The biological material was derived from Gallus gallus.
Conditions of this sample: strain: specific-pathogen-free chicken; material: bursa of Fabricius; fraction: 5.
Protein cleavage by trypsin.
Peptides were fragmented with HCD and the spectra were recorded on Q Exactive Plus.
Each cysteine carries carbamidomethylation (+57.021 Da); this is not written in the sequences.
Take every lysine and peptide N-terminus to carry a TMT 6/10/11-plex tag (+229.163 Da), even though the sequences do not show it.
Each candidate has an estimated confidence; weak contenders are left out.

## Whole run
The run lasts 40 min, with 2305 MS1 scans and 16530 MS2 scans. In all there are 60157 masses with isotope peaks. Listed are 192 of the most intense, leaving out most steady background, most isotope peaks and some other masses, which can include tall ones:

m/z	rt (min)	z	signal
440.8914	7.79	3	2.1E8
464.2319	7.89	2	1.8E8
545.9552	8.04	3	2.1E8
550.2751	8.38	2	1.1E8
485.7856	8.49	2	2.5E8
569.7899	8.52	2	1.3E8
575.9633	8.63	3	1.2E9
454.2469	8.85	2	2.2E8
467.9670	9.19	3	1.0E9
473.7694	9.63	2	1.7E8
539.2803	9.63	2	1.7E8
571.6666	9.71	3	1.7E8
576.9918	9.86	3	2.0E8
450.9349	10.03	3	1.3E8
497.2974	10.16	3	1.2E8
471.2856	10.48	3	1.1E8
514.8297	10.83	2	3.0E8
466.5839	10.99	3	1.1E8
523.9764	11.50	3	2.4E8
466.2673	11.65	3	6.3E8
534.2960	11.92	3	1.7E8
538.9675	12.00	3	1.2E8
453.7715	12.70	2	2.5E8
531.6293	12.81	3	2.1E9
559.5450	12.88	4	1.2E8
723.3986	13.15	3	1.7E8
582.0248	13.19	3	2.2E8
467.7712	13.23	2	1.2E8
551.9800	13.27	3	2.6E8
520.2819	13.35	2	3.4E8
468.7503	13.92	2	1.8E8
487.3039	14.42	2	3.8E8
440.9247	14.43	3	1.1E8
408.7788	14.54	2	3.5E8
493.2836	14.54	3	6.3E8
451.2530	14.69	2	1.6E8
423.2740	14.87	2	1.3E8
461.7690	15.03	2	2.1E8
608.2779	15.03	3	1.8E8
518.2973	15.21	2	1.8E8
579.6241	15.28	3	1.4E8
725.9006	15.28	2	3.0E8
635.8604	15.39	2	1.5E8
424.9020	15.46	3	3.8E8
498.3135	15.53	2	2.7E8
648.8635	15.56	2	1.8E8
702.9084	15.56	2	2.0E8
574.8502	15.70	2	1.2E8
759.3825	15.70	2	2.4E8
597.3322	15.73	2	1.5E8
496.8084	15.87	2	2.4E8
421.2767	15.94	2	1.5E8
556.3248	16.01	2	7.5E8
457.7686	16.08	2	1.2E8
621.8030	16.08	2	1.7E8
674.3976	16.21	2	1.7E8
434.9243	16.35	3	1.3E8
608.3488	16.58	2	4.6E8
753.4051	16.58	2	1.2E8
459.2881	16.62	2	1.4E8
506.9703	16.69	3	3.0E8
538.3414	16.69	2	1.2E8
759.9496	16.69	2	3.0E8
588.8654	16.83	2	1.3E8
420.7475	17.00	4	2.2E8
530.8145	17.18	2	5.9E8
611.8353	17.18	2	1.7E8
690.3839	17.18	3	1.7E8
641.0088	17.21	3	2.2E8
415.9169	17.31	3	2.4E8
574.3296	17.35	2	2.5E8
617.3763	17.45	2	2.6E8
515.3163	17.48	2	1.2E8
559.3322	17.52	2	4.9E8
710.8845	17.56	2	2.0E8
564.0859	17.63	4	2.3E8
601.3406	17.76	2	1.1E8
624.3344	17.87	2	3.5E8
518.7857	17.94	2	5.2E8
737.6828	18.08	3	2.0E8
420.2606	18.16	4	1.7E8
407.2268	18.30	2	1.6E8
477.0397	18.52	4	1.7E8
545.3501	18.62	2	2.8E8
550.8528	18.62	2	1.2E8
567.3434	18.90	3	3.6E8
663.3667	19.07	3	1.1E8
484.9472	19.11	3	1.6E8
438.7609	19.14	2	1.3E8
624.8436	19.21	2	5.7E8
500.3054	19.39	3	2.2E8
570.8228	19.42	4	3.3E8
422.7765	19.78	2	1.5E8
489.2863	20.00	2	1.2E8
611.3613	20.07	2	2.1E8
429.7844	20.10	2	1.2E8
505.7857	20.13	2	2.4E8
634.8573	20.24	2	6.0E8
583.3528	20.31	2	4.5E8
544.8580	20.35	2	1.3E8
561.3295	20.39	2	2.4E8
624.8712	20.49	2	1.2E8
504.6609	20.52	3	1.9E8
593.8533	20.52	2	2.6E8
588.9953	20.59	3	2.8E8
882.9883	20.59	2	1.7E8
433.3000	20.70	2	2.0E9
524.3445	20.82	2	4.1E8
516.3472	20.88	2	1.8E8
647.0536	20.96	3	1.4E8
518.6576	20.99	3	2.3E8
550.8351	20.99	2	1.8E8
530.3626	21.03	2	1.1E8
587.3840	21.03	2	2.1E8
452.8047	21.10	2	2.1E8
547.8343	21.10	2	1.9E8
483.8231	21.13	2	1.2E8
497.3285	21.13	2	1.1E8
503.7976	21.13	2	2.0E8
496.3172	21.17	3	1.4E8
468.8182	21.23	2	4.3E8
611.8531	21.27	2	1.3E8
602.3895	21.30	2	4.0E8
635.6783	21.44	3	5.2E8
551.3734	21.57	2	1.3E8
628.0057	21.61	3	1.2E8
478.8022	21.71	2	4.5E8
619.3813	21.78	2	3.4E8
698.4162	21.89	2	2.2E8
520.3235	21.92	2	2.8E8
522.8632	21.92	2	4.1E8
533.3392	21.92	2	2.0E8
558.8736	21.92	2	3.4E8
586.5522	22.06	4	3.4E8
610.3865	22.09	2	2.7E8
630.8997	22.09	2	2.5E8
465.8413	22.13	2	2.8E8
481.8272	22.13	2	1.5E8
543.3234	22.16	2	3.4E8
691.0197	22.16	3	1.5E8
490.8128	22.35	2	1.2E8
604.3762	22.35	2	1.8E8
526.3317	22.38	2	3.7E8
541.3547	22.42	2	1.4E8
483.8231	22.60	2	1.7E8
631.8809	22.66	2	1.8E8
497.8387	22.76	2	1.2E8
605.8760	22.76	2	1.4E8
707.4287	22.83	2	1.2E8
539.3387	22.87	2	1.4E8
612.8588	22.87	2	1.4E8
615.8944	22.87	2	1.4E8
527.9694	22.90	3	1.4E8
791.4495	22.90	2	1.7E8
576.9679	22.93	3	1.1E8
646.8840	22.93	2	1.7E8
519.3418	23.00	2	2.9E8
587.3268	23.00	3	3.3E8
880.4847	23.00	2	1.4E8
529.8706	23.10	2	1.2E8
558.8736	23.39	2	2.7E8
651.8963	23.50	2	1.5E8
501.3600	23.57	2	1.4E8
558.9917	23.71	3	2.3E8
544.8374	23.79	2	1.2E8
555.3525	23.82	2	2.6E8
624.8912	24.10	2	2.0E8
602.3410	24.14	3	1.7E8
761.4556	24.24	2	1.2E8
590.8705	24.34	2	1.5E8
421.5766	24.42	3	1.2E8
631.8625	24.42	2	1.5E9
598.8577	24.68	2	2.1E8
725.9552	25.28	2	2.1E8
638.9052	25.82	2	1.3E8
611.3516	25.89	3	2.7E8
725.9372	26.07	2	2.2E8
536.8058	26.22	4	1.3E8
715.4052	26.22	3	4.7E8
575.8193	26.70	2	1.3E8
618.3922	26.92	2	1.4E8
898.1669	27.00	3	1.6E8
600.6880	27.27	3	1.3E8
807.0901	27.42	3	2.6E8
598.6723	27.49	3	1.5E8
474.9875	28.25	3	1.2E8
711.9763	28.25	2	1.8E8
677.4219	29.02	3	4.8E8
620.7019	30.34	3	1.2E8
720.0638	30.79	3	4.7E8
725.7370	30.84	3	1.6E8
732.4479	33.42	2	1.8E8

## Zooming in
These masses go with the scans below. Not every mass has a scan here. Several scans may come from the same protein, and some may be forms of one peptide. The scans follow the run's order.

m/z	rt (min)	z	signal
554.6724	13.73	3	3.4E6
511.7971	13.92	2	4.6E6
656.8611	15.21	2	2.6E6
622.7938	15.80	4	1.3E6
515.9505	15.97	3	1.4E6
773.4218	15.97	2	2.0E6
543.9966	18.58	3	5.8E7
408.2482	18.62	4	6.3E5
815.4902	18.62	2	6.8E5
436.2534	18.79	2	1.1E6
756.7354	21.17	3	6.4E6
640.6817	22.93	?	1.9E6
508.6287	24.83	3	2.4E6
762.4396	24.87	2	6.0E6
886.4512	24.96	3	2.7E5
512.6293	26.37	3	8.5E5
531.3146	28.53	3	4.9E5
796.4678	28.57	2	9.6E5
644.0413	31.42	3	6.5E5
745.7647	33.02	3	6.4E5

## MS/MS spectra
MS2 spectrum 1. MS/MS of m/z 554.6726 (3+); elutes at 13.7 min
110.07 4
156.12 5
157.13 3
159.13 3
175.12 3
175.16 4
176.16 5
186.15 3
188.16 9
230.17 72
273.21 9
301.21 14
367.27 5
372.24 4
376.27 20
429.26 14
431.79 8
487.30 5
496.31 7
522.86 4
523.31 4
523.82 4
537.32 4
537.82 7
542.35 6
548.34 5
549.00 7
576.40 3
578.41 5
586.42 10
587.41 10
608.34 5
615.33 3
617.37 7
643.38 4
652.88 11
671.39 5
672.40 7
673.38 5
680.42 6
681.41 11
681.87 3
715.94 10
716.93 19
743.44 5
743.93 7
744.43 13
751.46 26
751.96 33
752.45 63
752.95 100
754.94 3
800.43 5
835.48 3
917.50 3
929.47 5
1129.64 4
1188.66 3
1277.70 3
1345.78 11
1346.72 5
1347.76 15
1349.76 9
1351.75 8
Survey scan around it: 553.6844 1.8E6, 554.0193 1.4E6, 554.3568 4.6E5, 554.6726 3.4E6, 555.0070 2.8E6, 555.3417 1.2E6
Best match: AQLEEEKK
Assignment confidence: 99%
Source protein: N-alpha-acetyltransferase 15, NatA auxiliary subunit (NAA15, F1NVR6)
Peak identities:
110.07 4 unknown
156.12 5 unknown
157.13 3 unknown
159.13 3 unknown
175.12 3 unknown
175.16 4 unknown
176.16 5 unknown
186.15 3 unknown
188.16 9 unknown
230.17 72 whole tag
273.21 9 a(1)
301.21 14 b(1)
367.27 5 y(2)++
372.24 4 unknown
376.27 20 y(1)
429.26 14 b(2)
431.79 8 y(3)++
487.30 5 y(4)-H2O++
496.31 7 y(4)++
522.86 4 unknown
523.31 4 unknown
523.82 4 unknown
537.32 4 unknown
537.82 7 unknown
542.35 6 b(3)
548.34 5 unknown
549.00 7 precursor-NH3+++
576.40 3 unknown
578.41 5 unknown
586.42 10 unknown
587.41 10 unknown
608.34 5 unknown
615.33 3 unknown
617.37 7 y(6)++
643.38 4 unknown
652.88 11 unknown
671.39 5 b(4)
672.40 7 y(7)-H2O++
673.38 5 unknown
680.42 6 unknown
681.41 11 y(7)++
681.87 3 unknown
715.94 10 unknown
716.93 19 unknown
743.44 5 unknown
743.93 7 unknown
744.43 13 unknown
751.46 26 unknown
751.96 33 unknown
752.45 63 unknown
752.95 100 unknown
754.94 3 unknown
800.43 5 b(5)
835.48 3 unknown
917.50 3 unknown
929.47 5 b(6)
1129.64 4 unknown
1188.66 3 unknown
1277.70 3 unknown
1345.78 11 unknown
1346.72 5 unknown
1347.76 15 unknown
1349.76 9 unknown
1351.75 8 unknown

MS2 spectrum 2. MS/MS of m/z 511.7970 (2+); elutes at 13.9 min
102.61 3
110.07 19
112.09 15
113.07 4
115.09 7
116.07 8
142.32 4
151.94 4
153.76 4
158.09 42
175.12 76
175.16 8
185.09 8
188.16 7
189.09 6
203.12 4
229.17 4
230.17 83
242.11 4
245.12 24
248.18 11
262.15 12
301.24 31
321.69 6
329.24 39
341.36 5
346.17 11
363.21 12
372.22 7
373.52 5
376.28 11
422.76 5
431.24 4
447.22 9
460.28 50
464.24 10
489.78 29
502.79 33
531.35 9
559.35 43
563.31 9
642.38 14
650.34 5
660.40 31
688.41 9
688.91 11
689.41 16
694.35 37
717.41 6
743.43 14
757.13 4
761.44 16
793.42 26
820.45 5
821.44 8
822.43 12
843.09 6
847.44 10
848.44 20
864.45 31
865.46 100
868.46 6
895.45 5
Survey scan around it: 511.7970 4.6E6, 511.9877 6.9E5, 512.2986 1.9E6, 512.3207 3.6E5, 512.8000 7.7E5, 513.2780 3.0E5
Best match: VMVTTSR
Assignment confidence: 99%
Source protein: IMP4 homolog, U3 small nucleolar ribonucleoprotein (IMP4, A0A8V0ZXP0)
Peak identities:
102.61 3 unknown
110.07 19 unknown
112.09 15 R-NH3 immonium
113.07 4 unknown
115.09 7 unknown
116.07 8 unknown
142.32 4 unknown
151.94 4 unknown
153.76 4 unknown
158.09 42 y(1)-NH3
175.12 76 y(1)
175.16 8 unknown
185.09 8 unknown
188.16 7 unknown
189.09 6 internal TS
203.12 4 unknown
229.17 4 unknown
230.17 83 whole tag
242.11 4 unknown
245.12 24 y(2)-NH3
248.18 11 unknown
262.15 12 y(2)
301.24 31 a(1)
321.69 6 unknown
329.24 39 b(1)
341.36 5 unknown
346.17 11 y(3)-NH3
363.21 12 unknown
372.22 7 unknown
373.52 5 unknown
376.28 11 unknown
422.76 5 unknown
431.24 4 unknown
447.22 9 y(4)-NH3
460.28 50 b(2)
464.24 10 y(4)
489.78 29 unknown
502.79 33 precursor-H2O++
531.35 9 a(3)
559.35 43 b(3)
563.31 9 y(5)
642.38 14 b(4)-H2O
650.34 5 unknown
660.40 31 b(4)
688.41 9 unknown
688.91 11 unknown
689.41 16 unknown
694.35 37 y(6)
717.41 6 unknown
743.43 14 b(5)-H2O
757.13 4 unknown
761.44 16 b(5)
793.42 26 unknown
820.45 5 unknown
821.44 8 unknown
822.43 12 unknown
843.09 6 unknown
847.44 10 unknown
848.44 20 unknown
864.45 31 unknown
865.46 100 unknown
868.46 6 unknown
895.45 5 unknown

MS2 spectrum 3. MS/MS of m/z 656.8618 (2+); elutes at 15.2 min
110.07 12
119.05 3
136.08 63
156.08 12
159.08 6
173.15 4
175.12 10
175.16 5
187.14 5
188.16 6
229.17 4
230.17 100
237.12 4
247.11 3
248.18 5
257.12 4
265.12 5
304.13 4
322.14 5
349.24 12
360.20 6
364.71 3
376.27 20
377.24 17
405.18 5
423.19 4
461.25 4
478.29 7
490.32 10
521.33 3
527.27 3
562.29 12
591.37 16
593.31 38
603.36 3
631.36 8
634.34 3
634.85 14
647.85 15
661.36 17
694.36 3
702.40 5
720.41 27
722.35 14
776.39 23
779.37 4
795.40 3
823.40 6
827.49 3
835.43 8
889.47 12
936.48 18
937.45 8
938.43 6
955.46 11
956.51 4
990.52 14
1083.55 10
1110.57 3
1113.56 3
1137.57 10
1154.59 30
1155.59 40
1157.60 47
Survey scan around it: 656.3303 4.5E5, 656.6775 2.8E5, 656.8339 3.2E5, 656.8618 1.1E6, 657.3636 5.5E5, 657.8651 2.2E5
Best match: FTDETNK
Assignment confidence: 99%
Source protein: Mitochondrial ribosomal protein L1 (MRPL1, A0A8V0XS57)
Peak identities:
110.07 12 unknown
119.05 3 unknown
136.08 63 unknown
156.08 12 unknown
159.08 6 unknown
173.15 4 unknown
175.12 10 unknown
175.16 5 unknown
187.14 5 unknown
188.16 6 unknown
229.17 4 unknown
230.17 100 whole tag
237.12 4 unknown
247.11 3 unknown
248.18 5 unknown
257.12 4 unknown
265.12 5 unknown
304.13 4 unknown
322.14 5 unknown
349.24 12 a(1)
360.20 6 unknown
364.71 3 unknown
376.27 20 y(1)
377.24 17 b(1)
405.18 5 unknown
423.19 4 unknown
461.25 4 unknown
478.29 7 b(2)
490.32 10 y(2)
521.33 3 unknown
527.27 3 unknown
562.29 12 unknown
591.37 16 y(3)
593.31 38 b(3)
603.36 3 unknown
631.36 8 unknown
634.34 3 unknown
634.85 14 unknown
647.85 15 precursor-H2O++
661.36 17 unknown
694.36 3 a(4)
702.40 5 y(4)-H2O
720.41 27 y(4)
722.35 14 b(4)
776.39 23 unknown
779.37 4 unknown
795.40 3 unknown
823.40 6 b(5)
827.49 3 unknown
835.43 8 y(5)
889.47 12 unknown
936.48 18 y(6)
937.45 8 b(6)
938.43 6 unknown
955.46 11 unknown
956.51 4 unknown
990.52 14 unknown
1083.55 10 unknown
1110.57 3 unknown
1113.56 3 unknown
1137.57 10 unknown
1154.59 30 unknown
1155.59 40 unknown
1157.60 47 unknown

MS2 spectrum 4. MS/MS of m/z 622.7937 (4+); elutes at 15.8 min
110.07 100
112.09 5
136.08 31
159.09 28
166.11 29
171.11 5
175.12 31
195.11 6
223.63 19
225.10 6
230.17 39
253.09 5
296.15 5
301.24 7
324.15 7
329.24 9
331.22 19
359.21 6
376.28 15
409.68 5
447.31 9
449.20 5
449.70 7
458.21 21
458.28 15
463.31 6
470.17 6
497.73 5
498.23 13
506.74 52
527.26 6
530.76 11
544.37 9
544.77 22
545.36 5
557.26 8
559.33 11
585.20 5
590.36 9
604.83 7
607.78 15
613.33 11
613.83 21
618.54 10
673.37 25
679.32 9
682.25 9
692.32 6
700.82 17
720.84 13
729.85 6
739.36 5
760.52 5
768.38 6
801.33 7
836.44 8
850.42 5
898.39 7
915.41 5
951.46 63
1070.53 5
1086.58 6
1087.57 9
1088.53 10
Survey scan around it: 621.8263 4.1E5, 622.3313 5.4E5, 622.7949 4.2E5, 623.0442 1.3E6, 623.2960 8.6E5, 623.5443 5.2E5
Best match: VETNYDHWTTPPPCDDRR
Assignment confidence: 99%
Source protein: N-acylethanolamine-hydrolyzing acid amidase (NAAA, F1NCS3)
Peak identities:
110.07 100 H immonium
112.09 5 R-NH3 immonium
136.08 31 Y immonium
159.09 28 W immonium
166.11 29 y(2)++
171.11 5 unknown
175.12 31 y(1)
195.11 6 internal PP
223.63 19 y(3)++
225.10 6 internal DH-CO
230.17 39 whole tag
253.09 5 internal DH
296.15 5 unknown
301.24 7 a(1)
324.15 7 internal HW
329.24 9 b(1)
331.22 19 y(2)
359.21 6 unknown
376.28 15 unknown
409.68 5 y(6)++
447.31 9 unknown
449.20 5 y(7)-H2O++
449.70 7 y(7)-NH3++
458.21 21 y(7)++
458.28 15 b(2)
463.31 6 unknown
470.17 6 internal PPCD
497.73 5 y(8)-H2O++
498.23 13 y(8)-NH3++
506.74 52 y(8)++
527.26 6 unknown
530.76 11 unknown
544.37 9 unknown
544.77 22 b(7)++
545.36 5 unknown
557.26 8 y(9)++
559.33 11 b(3)
585.20 5 internal PPCDD
590.36 9 unknown
604.83 7 unknown
607.78 15 y(10)++
613.33 11 unknown
613.83 21 unknown
618.54 10 precursor-NH3++++
673.37 25 b(4)
679.32 9 b(9)-H2O++
682.25 9 internal PPPCDD
692.32 6 y(11)-NH3++
700.82 17 y(11)++
720.84 13 unknown
729.85 6 b(10)-H2O++
739.36 5 unknown
760.52 5 unknown
768.38 6 unknown
801.33 7 y(6)-NH3
836.44 8 b(5)
850.42 5 unknown
898.39 7 y(7)-NH3
915.41 5 y(7)
951.46 63 b(6)
1070.53 5 unknown
1086.58 6 unknown
1087.57 9 unknown
1088.53 10 b(7)

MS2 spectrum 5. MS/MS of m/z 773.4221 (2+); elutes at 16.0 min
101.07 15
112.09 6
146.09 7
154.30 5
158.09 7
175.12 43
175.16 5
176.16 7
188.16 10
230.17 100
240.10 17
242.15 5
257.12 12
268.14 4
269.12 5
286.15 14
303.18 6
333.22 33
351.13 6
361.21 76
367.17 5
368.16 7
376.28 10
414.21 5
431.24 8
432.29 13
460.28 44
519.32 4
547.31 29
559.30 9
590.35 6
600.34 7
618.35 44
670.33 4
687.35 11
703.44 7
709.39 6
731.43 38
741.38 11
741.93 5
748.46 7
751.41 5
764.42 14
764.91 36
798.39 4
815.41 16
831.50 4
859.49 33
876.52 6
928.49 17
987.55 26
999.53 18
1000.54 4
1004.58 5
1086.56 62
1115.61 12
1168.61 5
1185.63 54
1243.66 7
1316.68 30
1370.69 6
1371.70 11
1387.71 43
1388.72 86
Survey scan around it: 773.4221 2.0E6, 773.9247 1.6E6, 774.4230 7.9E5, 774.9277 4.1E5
Best match: MVSALQQQQQR
Assignment confidence: 99%
Source protein: Trinucleotide repeat containing adaptor 6B (A0A8V0YHR3)
Peak identities:
101.07 15 Q immonium
112.09 6 R-NH3 immonium
146.09 7 unknown
154.30 5 unknown
158.09 7 y(1)-NH3
175.12 43 y(1)
175.16 5 unknown
176.16 7 unknown
188.16 10 unknown
230.17 100 whole tag
240.10 17 unknown
242.15 5 internal LQ
257.12 12 internal QQ
268.14 4 unknown
269.12 5 unknown
286.15 14 y(2)-NH3
303.18 6 y(2)
333.22 33 a(1)
351.13 6 unknown
361.21 76 b(1)
367.17 5 unknown
368.16 7 unknown
376.28 10 unknown
414.21 5 y(3)-NH3
431.24 8 y(3)
432.29 13 a(2)
460.28 44 b(2)
519.32 4 a(3)
547.31 29 b(3)
559.30 9 y(4)
590.35 6 a(4)
600.34 7 b(4)-H2O
618.35 44 b(4)
670.33 4 y(5)-NH3
687.35 11 y(5)
703.44 7 a(5)
709.39 6 unknown
731.43 38 b(5)
741.38 11 unknown
741.93 5 unknown
748.46 7 unknown
751.41 5 unknown
764.42 14 precursor-H2O++
764.91 36 precursor-NH3++
798.39 4 y(6)-NH3
815.41 16 y(6)
831.50 4 a(6)
859.49 33 b(6)
876.52 6 unknown
928.49 17 y(7)
987.55 26 b(7)
999.53 18 y(8)
1000.54 4 unknown
1004.58 5 unknown
1086.56 62 y(9)
1115.61 12 b(8)
1168.61 5 y(10)-NH3
1185.63 54 y(10)
1243.66 7 b(9)
1316.68 30 unknown
1370.69 6 unknown
1371.70 11 unknown
1387.71 43 unknown
1388.72 86 unknown

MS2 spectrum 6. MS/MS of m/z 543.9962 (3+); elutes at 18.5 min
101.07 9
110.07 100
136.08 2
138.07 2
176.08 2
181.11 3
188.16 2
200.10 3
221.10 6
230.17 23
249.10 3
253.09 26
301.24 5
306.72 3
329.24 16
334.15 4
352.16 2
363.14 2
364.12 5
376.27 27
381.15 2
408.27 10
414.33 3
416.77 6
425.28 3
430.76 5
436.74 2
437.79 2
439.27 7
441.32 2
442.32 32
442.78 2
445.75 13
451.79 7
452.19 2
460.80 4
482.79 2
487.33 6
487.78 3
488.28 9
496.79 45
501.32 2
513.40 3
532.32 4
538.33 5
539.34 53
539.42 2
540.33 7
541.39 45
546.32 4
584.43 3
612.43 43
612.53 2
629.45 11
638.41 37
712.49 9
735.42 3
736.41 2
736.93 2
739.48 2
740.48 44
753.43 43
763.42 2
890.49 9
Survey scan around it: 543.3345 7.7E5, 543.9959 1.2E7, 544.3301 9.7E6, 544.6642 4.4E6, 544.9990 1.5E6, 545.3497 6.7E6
Best match: VLVAQHDVYK
Assignment confidence: 99%
Source protein: Electron transfer flavoprotein subunit alpha (ETFA, A0A8V1A376)
Peak identities:
101.07 9 Q immonium
110.07 100 H immonium
136.08 2 Y immonium
138.07 2 unknown
176.08 2 unknown
181.11 3 unknown
188.16 2 unknown
200.10 3 internal AQ
221.10 6 unknown
230.17 23 whole tag
249.10 3 unknown
253.09 26 internal HD
301.24 5 a(1)
306.72 3 unknown
329.24 16 b(1)
334.15 4 unknown
352.16 2 internal HDV
363.14 2 unknown
364.12 5 unknown
376.27 27 y(1)
381.15 2 internal QHD
408.27 10 unknown
414.33 3 a(2)
416.77 6 unknown
425.28 3 unknown
430.76 5 b(6)-NH3++
436.74 2 y(5)-H2O++
437.79 2 unknown
439.27 7 b(6)++
441.32 2 unknown
442.32 32 b(2)
442.78 2 unknown
445.75 13 y(5)++
451.79 7 unknown
452.19 2 internal AQHD
460.80 4 unknown
482.79 2 unknown
487.33 6 unknown
487.78 3 b(7)-H2O++
488.28 9 b(7)-NH3++
496.79 45 b(7)++
501.32 2 unknown
513.40 3 a(3)
532.32 4 unknown
538.33 5 unknown
539.34 53 y(2)
539.42 2 unknown
540.33 7 unknown
541.39 45 b(3)
546.32 4 b(8)++
584.43 3 a(4)
612.43 43 b(4)
612.53 2 unknown
629.45 11 unknown
638.41 37 y(3)
712.49 9 a(5)
735.42 3 y(4)-H2O
736.41 2 y(4)-NH3
736.93 2 unknown
739.48 2 unknown
740.48 44 b(5)
753.43 43 y(4)
763.42 2 unknown
890.49 9 y(5)

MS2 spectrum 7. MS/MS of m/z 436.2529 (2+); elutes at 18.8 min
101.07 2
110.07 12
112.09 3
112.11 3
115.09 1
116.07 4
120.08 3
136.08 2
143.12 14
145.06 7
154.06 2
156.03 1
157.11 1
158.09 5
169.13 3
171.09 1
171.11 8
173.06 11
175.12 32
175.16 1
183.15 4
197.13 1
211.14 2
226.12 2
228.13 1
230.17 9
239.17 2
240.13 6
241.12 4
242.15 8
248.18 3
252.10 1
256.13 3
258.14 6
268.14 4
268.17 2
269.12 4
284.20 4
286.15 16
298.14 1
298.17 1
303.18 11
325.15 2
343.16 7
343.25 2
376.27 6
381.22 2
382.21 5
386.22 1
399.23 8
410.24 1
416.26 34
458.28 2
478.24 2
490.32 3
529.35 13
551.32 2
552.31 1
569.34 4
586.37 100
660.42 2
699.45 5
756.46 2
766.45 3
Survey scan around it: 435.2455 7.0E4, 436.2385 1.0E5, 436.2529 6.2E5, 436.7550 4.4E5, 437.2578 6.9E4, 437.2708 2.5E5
Best match: none found

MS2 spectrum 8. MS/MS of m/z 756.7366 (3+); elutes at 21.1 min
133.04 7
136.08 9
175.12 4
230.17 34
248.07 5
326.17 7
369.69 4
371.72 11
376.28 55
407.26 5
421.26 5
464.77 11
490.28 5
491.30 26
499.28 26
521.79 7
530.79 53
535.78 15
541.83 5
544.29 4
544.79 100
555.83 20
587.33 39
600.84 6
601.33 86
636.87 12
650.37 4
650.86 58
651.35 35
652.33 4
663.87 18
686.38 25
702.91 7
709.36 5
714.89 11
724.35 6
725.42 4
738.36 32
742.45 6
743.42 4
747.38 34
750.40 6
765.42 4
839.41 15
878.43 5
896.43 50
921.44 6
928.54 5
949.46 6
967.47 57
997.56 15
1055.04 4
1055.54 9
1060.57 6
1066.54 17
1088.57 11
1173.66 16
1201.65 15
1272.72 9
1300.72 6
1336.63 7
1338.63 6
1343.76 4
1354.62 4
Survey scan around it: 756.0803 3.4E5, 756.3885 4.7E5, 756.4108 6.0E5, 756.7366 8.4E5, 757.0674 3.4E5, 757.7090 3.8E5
Best match: RLGGEVSCLVAGTSCDK as its M+1 isotope
Assignment confidence: 99%
Source protein: Electron transfer flavoprotein subunit alpha (ETFA, A0A8V1A376)
Peak identities:
133.04 7 C(cam) immonium
136.08 9 unknown
175.12 4 unknown
230.17 34 whole tag
248.07 5 internal SC
326.17 7 y(3)++
369.69 4 y(4)++
371.72 11 b(5)++
376.28 55 y(1)
407.26 5 unknown
421.26 5 b(6)++
464.77 11 b(7)++
490.28 5 unknown
491.30 26 y(2)
499.28 26 unknown
521.79 7 unknown
530.79 53 unknown
535.78 15 b(8)-H2O++
541.83 5 unknown
544.29 4 unknown
544.79 100 b(8)++
555.83 20 unknown
587.33 39 unknown
600.84 6 unknown
601.33 86 b(9)++
636.87 12 unknown
650.37 4 unknown
650.86 58 b(10)++
651.35 35 unknown
652.33 4 unknown
663.87 18 unknown
686.38 25 b(11)++
702.91 7 unknown
709.36 5 unknown
714.89 11 b(12)++
724.35 6 unknown
725.42 4 unknown
738.36 32 y(4)
742.45 6 b(5)
743.42 4 unknown
747.38 34 unknown
750.40 6 precursor-H2O+++
765.42 4 b(13)++
839.41 15 y(5)
878.43 5 y(6)-H2O
896.43 50 y(6)
921.44 6 unknown
928.54 5 b(7)
949.46 6 y(7)-H2O
967.47 57 y(7)
997.56 15 unknown
1055.04 4 unknown
1055.54 9 unknown
1060.57 6 a(8)
1066.54 17 y(8)
1088.57 11 b(8)
1173.66 16 a(9)
1201.65 15 b(9)
1272.72 9 a(10)
1300.72 6 b(10)
1336.63 7 unknown
1338.63 6 unknown
1343.76 4 unknown
1354.62 4 unknown

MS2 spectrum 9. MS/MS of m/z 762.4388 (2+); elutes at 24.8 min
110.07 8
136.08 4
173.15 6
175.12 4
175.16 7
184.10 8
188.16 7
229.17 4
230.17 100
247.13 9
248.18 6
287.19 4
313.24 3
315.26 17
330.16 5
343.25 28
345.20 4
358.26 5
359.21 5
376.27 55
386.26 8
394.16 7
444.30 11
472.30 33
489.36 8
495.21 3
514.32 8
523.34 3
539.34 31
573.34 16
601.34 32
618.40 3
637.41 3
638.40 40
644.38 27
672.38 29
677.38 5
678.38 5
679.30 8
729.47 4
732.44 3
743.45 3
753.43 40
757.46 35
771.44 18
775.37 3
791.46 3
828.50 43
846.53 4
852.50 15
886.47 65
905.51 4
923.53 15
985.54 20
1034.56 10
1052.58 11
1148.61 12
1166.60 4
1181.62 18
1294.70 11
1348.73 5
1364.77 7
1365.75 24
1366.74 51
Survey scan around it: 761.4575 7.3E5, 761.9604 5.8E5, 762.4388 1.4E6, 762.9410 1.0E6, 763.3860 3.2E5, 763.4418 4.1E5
Best match: LEEAVDVYK
Assignment confidence: 99%
Source protein: N-alpha-acetyltransferase 15, NatA auxiliary subunit (NAA15, F1NVR6)
Peak identities:
110.07 8 unknown
136.08 4 Y immonium
173.15 6 unknown
175.12 4 unknown
175.16 7 unknown
184.10 8 unknown
188.16 7 unknown
229.17 4 unknown
230.17 100 whole tag
247.13 9 unknown
248.18 6 unknown
287.19 4 unknown
313.24 3 unknown
315.26 17 a(1)
330.16 5 unknown
343.25 28 b(1)
345.20 4 unknown
358.26 5 y(1)-H2O
359.21 5 unknown
376.27 55 y(1)
386.26 8 unknown
394.16 7 unknown
444.30 11 a(2)
472.30 33 b(2)
489.36 8 unknown
495.21 3 unknown
514.32 8 unknown
523.34 3 unknown
539.34 31 y(2)
573.34 16 a(3)
601.34 32 b(3)
618.40 3 unknown
637.41 3 unknown
638.40 40 y(3)
644.38 27 a(4)
672.38 29 b(4)
677.38 5 unknown
678.38 5 unknown
679.30 8 unknown
729.47 4 unknown
732.44 3 unknown
743.45 3 a(5)
753.43 40 y(4)
757.46 35 unknown
771.44 18 b(5)
775.37 3 unknown
791.46 3 unknown
828.50 43 unknown
846.53 4 unknown
852.50 15 y(5)
886.47 65 b(6)
905.51 4 unknown
923.53 15 y(6)
985.54 20 b(7)
1034.56 10 unknown
1052.58 11 y(7)
1148.61 12 b(8)
1166.60 4 unknown
1181.62 18 y(8)
1294.70 11 unknown
1348.73 5 unknown
1364.77 7 unknown
1365.75 24 unknown
1366.74 51 unknown
Probably mixed in: GVQYLNEIK [z=2] - b(2) 386.26, y(2) 489.36, b(3) 514.32, y(3) 618.40, b(4) 677.38, y(4) 732.44

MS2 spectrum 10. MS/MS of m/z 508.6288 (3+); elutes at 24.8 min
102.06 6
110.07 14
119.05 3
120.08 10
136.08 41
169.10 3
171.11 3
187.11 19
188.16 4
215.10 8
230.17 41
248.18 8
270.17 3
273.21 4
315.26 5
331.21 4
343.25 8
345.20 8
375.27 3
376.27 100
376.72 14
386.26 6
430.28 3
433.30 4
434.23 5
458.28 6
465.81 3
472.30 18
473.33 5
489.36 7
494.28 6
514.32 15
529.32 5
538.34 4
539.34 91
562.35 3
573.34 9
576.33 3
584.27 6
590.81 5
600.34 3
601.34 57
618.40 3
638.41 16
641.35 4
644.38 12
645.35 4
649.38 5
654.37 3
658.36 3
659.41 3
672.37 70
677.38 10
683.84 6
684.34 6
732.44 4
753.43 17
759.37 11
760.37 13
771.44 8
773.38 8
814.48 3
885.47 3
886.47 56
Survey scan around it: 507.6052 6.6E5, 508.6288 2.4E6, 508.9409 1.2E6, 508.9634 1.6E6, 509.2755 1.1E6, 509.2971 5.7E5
Same neutral mass as scan 9, in a different charge state and at about the same time. The peaks in common include that scan's b(3), b(4), b(5), b(6), y(1), y(2), y(3) and y(4).
Best match: LEEAVDVYK
Assignment confidence: 99%
Source protein: N-alpha-acetyltransferase 15, NatA auxiliary subunit (NAA15, F1NVR6)
Peak identities:
102.06 6 E immonium
110.07 14 unknown
119.05 3 unknown
120.08 10 unknown
136.08 41 Y immonium
169.10 3 unknown
171.11 3 internal AV
187.11 19 internal VD-CO
188.16 4 unknown
215.10 8 internal VD
230.17 41 whole tag
248.18 8 unknown
270.17 3 y(2)++
273.21 4 unknown
315.26 5 a(1)
331.21 4 unknown
343.25 8 b(1)
345.20 8 unknown
375.27 3 unknown
376.27 100 y(1)
376.72 14 unknown
386.26 6 unknown
430.28 3 unknown
433.30 4 unknown
434.23 5 unknown
458.28 6 unknown
465.81 3 unknown
472.30 18 b(2)
473.33 5 unknown
489.36 7 unknown
494.28 6 unknown
514.32 15 unknown
529.32 5 unknown
538.34 4 unknown
539.34 91 y(2)
562.35 3 unknown
573.34 9 a(3)
576.33 3 unknown
584.27 6 unknown
590.81 5 unknown
600.34 3 unknown
601.34 57 b(3)
618.40 3 unknown
638.41 16 y(3)
641.35 4 unknown
644.38 12 a(4)
645.35 4 unknown
649.38 5 unknown
654.37 3 b(4)-H2O
658.36 3 unknown
659.41 3 unknown
672.37 70 b(4)
677.38 10 unknown
683.84 6 unknown
684.34 6 unknown
732.44 4 unknown
753.43 17 y(4)
759.37 11 unknown
760.37 13 unknown
771.44 8 b(5)
773.38 8 unknown
814.48 3 unknown
885.47 3 unknown
886.47 56 b(6)
Probably mixed in: GVQYLNEIK [z=3] - b(2) 386.26, y(2) 489.36, b(3) 514.32, y(3) 618.40, b(4) 677.38, y(4) 732.44

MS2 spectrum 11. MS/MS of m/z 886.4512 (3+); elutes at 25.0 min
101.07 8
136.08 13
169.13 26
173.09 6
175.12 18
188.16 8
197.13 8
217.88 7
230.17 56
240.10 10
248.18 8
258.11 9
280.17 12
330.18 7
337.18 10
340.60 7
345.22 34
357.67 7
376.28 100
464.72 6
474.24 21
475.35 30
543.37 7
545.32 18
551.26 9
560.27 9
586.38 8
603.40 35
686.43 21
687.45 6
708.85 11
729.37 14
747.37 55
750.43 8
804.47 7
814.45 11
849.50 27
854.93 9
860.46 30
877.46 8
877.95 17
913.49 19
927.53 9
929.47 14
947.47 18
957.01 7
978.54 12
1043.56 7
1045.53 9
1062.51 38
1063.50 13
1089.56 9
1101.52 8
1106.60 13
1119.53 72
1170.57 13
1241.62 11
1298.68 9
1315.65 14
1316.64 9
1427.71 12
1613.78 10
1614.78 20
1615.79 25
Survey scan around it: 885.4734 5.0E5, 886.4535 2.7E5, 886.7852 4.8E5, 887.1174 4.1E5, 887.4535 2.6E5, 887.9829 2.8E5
Best match: SLDSDLSDGPVTAQEYM[Oxidation]QVK
Assignment confidence: 99%
Source protein: p95 paxillin-kinase linker (Q9Y621)
Peak identities:
101.07 8 Q immonium
136.08 13 Y immonium
169.13 26 internal PV-CO
173.09 6 internal TA
175.12 18 unknown
188.16 8 unknown
197.13 8 internal PV
217.88 7 unknown
230.17 56 whole tag
240.10 10 internal QE-H2O
248.18 8 unknown
258.11 9 internal QE
280.17 12 unknown
330.18 7 unknown
337.18 10 unknown
340.60 7 unknown
345.22 34 unknown
357.67 7 unknown
376.28 100 y(1)
464.72 6 unknown
474.24 21 unknown
475.35 30 y(2)
543.37 7 unknown
545.32 18 b(3)
551.26 9 unknown
560.27 9 unknown
586.38 8 y(3)-NH3
603.40 35 y(3)
686.43 21 unknown
687.45 6 unknown
708.85 11 unknown
729.37 14 b(5)-H2O
747.37 55 b(5)
750.43 8 y(4)
804.47 7 unknown
814.45 11 unknown
849.50 27 y(5)-CH4SO
854.93 9 unknown
860.46 30 b(6)
877.46 8 unknown
877.95 17 unknown
913.49 19 y(5)
927.53 9 unknown
929.47 14 b(7)-H2O
947.47 18 y(15)-NH3++
957.01 7 unknown
978.54 12 y(6)-CH4SO
1043.56 7 unknown
1045.53 9 unknown
1062.51 38 b(8)
1063.50 13 unknown
1089.56 9 unknown
1101.52 8 b(9)-H2O
1106.60 13 y(7)-CH4SO
1119.53 72 b(9)
1170.57 13 unknown
1241.62 11 y(8)
1298.68 9 unknown
1315.65 14 b(11)
1316.64 9 unknown
1427.71 12 unknown
1613.78 10 unknown
1614.78 20 unknown
1615.79 25 b(14)

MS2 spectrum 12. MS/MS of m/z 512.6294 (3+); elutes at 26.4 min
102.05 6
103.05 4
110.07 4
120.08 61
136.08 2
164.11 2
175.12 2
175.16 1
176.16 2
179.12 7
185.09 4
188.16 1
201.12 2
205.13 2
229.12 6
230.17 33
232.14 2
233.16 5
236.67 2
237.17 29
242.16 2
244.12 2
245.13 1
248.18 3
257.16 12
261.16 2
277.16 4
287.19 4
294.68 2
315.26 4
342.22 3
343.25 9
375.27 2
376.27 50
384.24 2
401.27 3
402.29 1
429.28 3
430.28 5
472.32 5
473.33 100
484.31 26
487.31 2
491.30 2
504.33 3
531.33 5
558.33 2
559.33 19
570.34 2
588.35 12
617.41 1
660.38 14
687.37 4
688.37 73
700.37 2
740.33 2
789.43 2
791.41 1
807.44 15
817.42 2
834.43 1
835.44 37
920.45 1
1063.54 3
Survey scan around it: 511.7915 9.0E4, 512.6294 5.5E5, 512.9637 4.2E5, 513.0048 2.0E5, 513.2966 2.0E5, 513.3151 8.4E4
Best match: LSEEFIDPK
Assignment confidence: 99%
Source protein: Vang-like protein (VANGL1, A0A8V1A2W4)
Peak identities:
102.05 6 E immonium
103.05 4 unknown
110.07 4 unknown
120.08 61 F immonium
136.08 2 unknown
164.11 2 unknown
175.12 2 unknown
175.16 1 unknown
176.16 2 unknown
179.12 7 unknown
185.09 4 unknown
188.16 1 unknown
201.12 2 internal ID-CO
205.13 2 unknown
229.12 6 internal ID
230.17 33 whole tag
232.14 2 unknown
233.16 5 internal FI-CO
236.67 2 unknown
237.17 29 y(2)++
242.16 2 unknown
244.12 2 unknown
245.13 1 unknown
248.18 3 unknown
257.16 12 unknown
261.16 2 internal FI
277.16 4 unknown
287.19 4 unknown
294.68 2 y(3)++
315.26 4 a(1)
342.22 3 y(4)-H2O++
343.25 9 b(1)
375.27 2 unknown
376.27 50 y(1)
384.24 2 unknown
401.27 3 unknown
402.29 1 a(2)
429.28 3 unknown
430.28 5 b(2)
472.32 5 unknown
473.33 100 y(2)
484.31 26 unknown
487.31 2 unknown
491.30 2 unknown
504.33 3 unknown
531.33 5 a(3)
558.33 2 unknown
559.33 19 b(3)
570.34 2 y(3)-H2O
588.35 12 y(3)
617.41 1 unknown
660.38 14 a(4)
687.37 4 unknown
688.37 73 b(4)
700.37 2 unknown
740.33 2 unknown
789.43 2 unknown
791.41 1 unknown
807.44 15 a(5)
817.42 2 b(5)-H2O
834.43 1 unknown
835.44 37 b(5)
920.45 1 unknown
1063.54 3 b(7)

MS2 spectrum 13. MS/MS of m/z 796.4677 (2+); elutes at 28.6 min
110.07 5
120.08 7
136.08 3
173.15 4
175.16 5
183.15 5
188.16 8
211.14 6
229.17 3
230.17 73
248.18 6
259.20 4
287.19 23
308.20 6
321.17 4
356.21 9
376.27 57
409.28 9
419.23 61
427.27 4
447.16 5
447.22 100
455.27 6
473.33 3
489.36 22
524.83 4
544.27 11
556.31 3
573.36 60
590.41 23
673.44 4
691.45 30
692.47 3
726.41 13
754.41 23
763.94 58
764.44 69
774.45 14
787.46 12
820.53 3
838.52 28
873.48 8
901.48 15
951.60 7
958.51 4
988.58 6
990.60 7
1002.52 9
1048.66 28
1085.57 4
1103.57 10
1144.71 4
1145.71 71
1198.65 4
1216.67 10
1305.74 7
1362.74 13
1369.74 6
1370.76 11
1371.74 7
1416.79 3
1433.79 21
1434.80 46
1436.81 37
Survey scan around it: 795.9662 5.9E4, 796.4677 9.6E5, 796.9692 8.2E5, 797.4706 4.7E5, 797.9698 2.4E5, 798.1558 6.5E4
Best match: GCPPLFTTLK
Assignment confidence: 99%
Source protein: a variant or close relative of N-alpha-acetyltransferase 15, NatA auxiliary subunit (NAA15, F1NVR6)
Peak identities:
110.07 5 unknown
120.08 7 F immonium
136.08 3 unknown
173.15 4 unknown
175.16 5 unknown
183.15 5 internal PL-CO
188.16 8 unknown
211.14 6 internal PL
229.17 3 unknown
230.17 73 whole tag
248.18 6 unknown
259.20 4 a(1)
287.19 23 b(1)
308.20 6 internal PPL
321.17 4 unknown
356.21 9 unknown
376.27 57 y(1)
409.28 9 unknown
419.23 61 a(2)
427.27 4 unknown
447.16 5 unknown
447.22 100 b(2)
455.27 6 internal PPLF
473.33 3 unknown
489.36 22 y(2)
524.83 4 y(7)++
544.27 11 b(3)
556.31 3 internal PPLFT
573.36 60 y(8)++
590.41 23 y(3)
673.44 4 y(4)-H2O
691.45 30 y(4)
692.47 3 unknown
726.41 13 a(5)
754.41 23 b(5)
763.94 58 unknown
764.44 69 unknown
774.45 14 unknown
787.46 12 precursor-H2O++
820.53 3 unknown
838.52 28 y(5)
873.48 8 a(6)
901.48 15 b(6)
951.60 7 y(6)
958.51 4 unknown
988.58 6 unknown
990.60 7 unknown
1002.52 9 b(7)
1048.66 28 y(7)
1085.57 4 unknown
1103.57 10 b(8)
1144.71 4 unknown
1145.71 71 y(8)
1198.65 4 b(9)-H2O
1216.67 10 unknown
1305.74 7 y(9)
1362.74 13 unknown
1369.74 6 unknown
1370.76 11 unknown
1371.74 7 unknown
1416.79 3 unknown
1433.79 21 unknown
1434.80 46 unknown
1436.81 37 unknown

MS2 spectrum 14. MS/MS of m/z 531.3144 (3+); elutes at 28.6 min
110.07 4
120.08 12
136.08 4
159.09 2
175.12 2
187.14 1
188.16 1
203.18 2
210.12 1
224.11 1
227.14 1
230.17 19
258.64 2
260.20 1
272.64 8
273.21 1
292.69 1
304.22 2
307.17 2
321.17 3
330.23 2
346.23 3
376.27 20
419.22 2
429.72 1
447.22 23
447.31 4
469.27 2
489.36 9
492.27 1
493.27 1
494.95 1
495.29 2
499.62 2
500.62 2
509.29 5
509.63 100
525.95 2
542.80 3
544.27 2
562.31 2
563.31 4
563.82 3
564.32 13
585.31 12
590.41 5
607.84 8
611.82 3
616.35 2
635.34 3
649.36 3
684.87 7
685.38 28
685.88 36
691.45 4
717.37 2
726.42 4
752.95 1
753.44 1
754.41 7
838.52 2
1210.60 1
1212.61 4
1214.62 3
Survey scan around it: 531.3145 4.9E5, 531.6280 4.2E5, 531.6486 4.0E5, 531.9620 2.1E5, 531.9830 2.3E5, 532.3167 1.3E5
The same neutral mass as scan 13, at another charge and at about the same time. The peaks in common include scan 13's b(2), b(3), b(5), y(1), y(2), y(3), y(4) and y(5).
Best match: GCPPLFTTLK
Assignment confidence: 99%
Source protein: a variant or close relative of N-alpha-acetyltransferase 15, NatA auxiliary subunit (NAA15, F1NVR6)
Peak identities:
110.07 4 unknown
120.08 12 F immonium
136.08 4 unknown
159.09 2 unknown
175.12 2 unknown
187.14 1 unknown
188.16 1 unknown
203.18 2 unknown
210.12 1 unknown
224.11 1 unknown
227.14 1 unknown
230.17 19 whole tag
258.64 2 unknown
260.20 1 unknown
272.64 8 unknown
273.21 1 unknown
292.69 1 unknown
304.22 2 unknown
307.17 2 unknown
321.17 3 unknown
330.23 2 unknown
346.23 3 y(4)++
376.27 20 y(1)
419.22 2 a(2)
429.72 1 unknown
447.22 23 b(2)
447.31 4 unknown
469.27 2 unknown
489.36 9 y(2)
492.27 1 unknown
493.27 1 unknown
494.95 1 unknown
495.29 2 unknown
499.62 2 unknown
500.62 2 unknown
509.29 5 unknown
509.63 100 unknown
525.95 2 unknown
542.80 3 unknown
544.27 2 b(3)
562.31 2 unknown
563.31 4 unknown
563.82 3 unknown
564.32 13 unknown
585.31 12 unknown
590.41 5 y(3)
607.84 8 unknown
611.82 3 unknown
616.35 2 unknown
635.34 3 unknown
649.36 3 unknown
684.87 7 unknown
685.38 28 unknown
685.88 36 unknown
691.45 4 y(4)
717.37 2 unknown
726.42 4 a(5)
752.95 1 unknown
753.44 1 unknown
754.41 7 b(5)
838.52 2 y(5)
1210.60 1 unknown
1212.61 4 unknown
1214.62 3 unknown

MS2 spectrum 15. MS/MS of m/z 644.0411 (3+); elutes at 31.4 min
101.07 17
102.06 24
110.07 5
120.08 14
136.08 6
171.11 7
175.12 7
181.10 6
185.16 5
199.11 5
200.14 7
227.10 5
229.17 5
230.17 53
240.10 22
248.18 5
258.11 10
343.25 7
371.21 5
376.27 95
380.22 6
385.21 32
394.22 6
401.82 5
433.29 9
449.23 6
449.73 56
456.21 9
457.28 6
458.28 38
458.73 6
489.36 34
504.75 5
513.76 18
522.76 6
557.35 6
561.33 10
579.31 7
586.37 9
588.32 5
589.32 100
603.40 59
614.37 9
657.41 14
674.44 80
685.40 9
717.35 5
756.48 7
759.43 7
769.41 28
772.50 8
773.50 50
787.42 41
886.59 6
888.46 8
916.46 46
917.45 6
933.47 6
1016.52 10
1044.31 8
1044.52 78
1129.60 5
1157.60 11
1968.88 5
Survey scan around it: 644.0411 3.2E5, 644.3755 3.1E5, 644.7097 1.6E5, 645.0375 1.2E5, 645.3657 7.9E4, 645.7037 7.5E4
Best match: LDMPTEQIVANLK
Assignment confidence: 99%
Source protein: Mitochondrial ribosomal protein L1 (MRPL1, A0A8V0XS57)
Peak identities:
101.07 17 Q immonium
102.06 24 E immonium
110.07 5 unknown
120.08 14 unknown
136.08 6 unknown
171.11 7 internal VA
175.12 7 unknown
181.10 6 internal PT-H2O
185.16 5 unknown
199.11 5 internal PT
200.14 7 unknown
227.10 5 unknown
229.17 5 unknown
230.17 53 whole tag
240.10 22 internal EQ-H2O
248.18 5 unknown
258.11 10 internal EQ
343.25 7 b(1)
371.21 5 unknown
376.27 95 y(1)
380.22 6 unknown
385.21 32 unknown
394.22 6 unknown
401.82 5 unknown
433.29 9 unknown
449.23 6 unknown
449.73 56 unknown
456.21 9 unknown
457.28 6 unknown
458.28 38 b(2)
458.73 6 unknown
489.36 34 y(2)
504.75 5 unknown
513.76 18 unknown
522.76 6 unknown
557.35 6 unknown
561.33 10 a(3)
579.31 7 unknown
586.37 9 y(3)-NH3
588.32 5 unknown
589.32 100 b(3)
603.40 59 y(3)
614.37 9 unknown
657.41 14 y(4)-NH3
674.44 80 y(4)
685.40 9 unknown
717.35 5 unknown
756.48 7 y(5)-NH3
759.43 7 unknown
769.41 28 b(5)-H2O
772.50 8 unknown
773.50 50 y(5)
787.42 41 b(5)
886.59 6 y(6)
888.46 8 unknown
916.46 46 b(6)
917.45 6 unknown
933.47 6 unknown
1016.52 10 a(7)
1044.31 8 unknown
1044.52 78 b(7)
1129.60 5 a(8)
1157.60 11 b(8)
1968.88 5 unknown

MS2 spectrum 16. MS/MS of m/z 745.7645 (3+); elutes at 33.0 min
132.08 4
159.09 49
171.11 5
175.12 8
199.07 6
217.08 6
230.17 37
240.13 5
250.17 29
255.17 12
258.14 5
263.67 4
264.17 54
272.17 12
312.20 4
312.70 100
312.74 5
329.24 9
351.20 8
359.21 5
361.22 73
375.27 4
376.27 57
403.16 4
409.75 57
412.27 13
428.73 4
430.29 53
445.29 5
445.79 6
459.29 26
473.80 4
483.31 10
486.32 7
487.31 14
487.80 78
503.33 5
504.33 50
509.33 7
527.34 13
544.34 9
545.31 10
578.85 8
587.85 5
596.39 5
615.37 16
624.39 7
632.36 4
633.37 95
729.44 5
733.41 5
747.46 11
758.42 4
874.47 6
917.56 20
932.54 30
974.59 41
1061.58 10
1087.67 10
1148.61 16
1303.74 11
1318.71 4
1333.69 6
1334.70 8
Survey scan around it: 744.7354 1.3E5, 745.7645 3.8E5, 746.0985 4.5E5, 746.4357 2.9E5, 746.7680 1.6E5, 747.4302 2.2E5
Best match: VTPPPPVGLSEWIEQK
Assignment confidence: 99%
Source protein: Electron transfer flavoprotein subunit alpha (ETFA, A0A8V1A376)
Peak identities:
132.08 4 unknown
159.09 49 W immonium
171.11 5 internal GL
175.12 8 unknown
199.07 6 internal SE-H2O
217.08 6 internal SE
230.17 37 whole tag
240.13 5 internal GLS-H2O
250.17 29 unknown
255.17 12 unknown
258.14 5 internal GLS
263.67 4 unknown
264.17 54 unknown
272.17 12 unknown
312.20 4 unknown
312.70 100 unknown
312.74 5 unknown
329.24 9 b(1)
351.20 8 internal PPVG
359.21 5 unknown
361.22 73 unknown
375.27 4 unknown
376.27 57 y(1)
403.16 4 internal SEW
409.75 57 unknown
412.27 13 b(2)-H2O
428.73 4 unknown
430.29 53 b(2)
445.29 5 unknown
445.79 6 unknown
459.29 26 unknown
473.80 4 unknown
483.31 10 unknown
486.32 7 y(2)-H2O
487.31 14 y(2)-NH3
487.80 78 unknown
503.33 5 unknown
504.33 50 y(2)
509.33 7 b(3)-H2O
527.34 13 b(3)
544.34 9 unknown
545.31 10 internal PPPPVG
578.85 8 unknown
587.85 5 unknown
596.39 5 a(4)
615.37 16 y(3)-H2O
624.39 7 b(4)
632.36 4 unknown
633.37 95 y(3)
729.44 5 y(4)-NH3
733.41 5 unknown
747.46 11 unknown
758.42 4 unknown
874.47 6 unknown
917.56 20 b(7)
932.54 30 y(5)
974.59 41 b(8)
1061.58 10 y(6)
1087.67 10 b(9)
1148.61 16 y(7)
1303.74 11 b(11)
1318.71 4 y(9)
1333.69 6 unknown
1334.70 8 unknown

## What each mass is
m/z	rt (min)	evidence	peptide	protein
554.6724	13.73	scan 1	AQLEEEKK	NAA15
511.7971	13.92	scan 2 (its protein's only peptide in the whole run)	VMVTTSR	IMP4 (rests on one peptide)
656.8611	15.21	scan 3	FTDETNK	MRPL1
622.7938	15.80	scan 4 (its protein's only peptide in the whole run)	VETNYDHWTTPPPCDDRR	NAAA (rests on one peptide)
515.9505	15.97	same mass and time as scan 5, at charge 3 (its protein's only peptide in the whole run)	MVSALQQQQQR	Trinucleotide repeat containing adaptor 6B (A0A8V0YHR3) (rests on one peptide)
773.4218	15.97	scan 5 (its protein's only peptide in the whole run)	MVSALQQQQQR	Trinucleotide repeat containing adaptor 6B (A0A8V0YHR3) (rests on one peptide)
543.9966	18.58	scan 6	VLVAQHDVYK	ETFA
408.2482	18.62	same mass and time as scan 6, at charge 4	VLVAQHDVYK	ETFA
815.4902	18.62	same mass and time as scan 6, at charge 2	VLVAQHDVYK	ETFA
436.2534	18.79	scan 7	not assigned	-
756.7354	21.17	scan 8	RLGGEVSCLVAGTSCDK as its M+1 isotope	ETFA
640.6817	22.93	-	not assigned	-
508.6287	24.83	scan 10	LEEAVDVYK	NAA15
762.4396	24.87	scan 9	LEEAVDVYK	NAA15
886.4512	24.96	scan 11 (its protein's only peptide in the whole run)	SLDSDLSDGPVTAQEYM[Oxidation]QVK	p95 paxillin-kinase linker (Q9Y621) (rests on one peptide)
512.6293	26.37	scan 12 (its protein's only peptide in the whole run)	LSEEFIDPK	VANGL1 (rests on one peptide)
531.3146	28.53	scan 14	GCPPLFTTLK	a variant or close relative of NAA15
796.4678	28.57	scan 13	GCPPLFTTLK	a variant or close relative of NAA15
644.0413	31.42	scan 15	LDMPTEQIVANLK	MRPL1
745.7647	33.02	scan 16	VTPPPPVGLSEWIEQK	ETFA

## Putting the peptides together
- Scans 1, 9, 10, 13 and 14: 3 peptides of N-alpha-acetyltransferase 15, NatA auxiliary subunit (NAA15, F1NVR6) or of its close relatives.
- Scans 3 and 15: 2 peptides of Mitochondrial ribosomal protein L1 (MRPL1, A0A8V0XS57). These scans cover residues 327-333 and 435-447 of its 515 residues.
- Scans 6, 8 and 16: 3 peptides of Electron transfer flavoprotein subunit alpha (ETFA, A0A8V1A376). These scans cover residues 70-86, 100-109 and 212-227 of its 357 residues.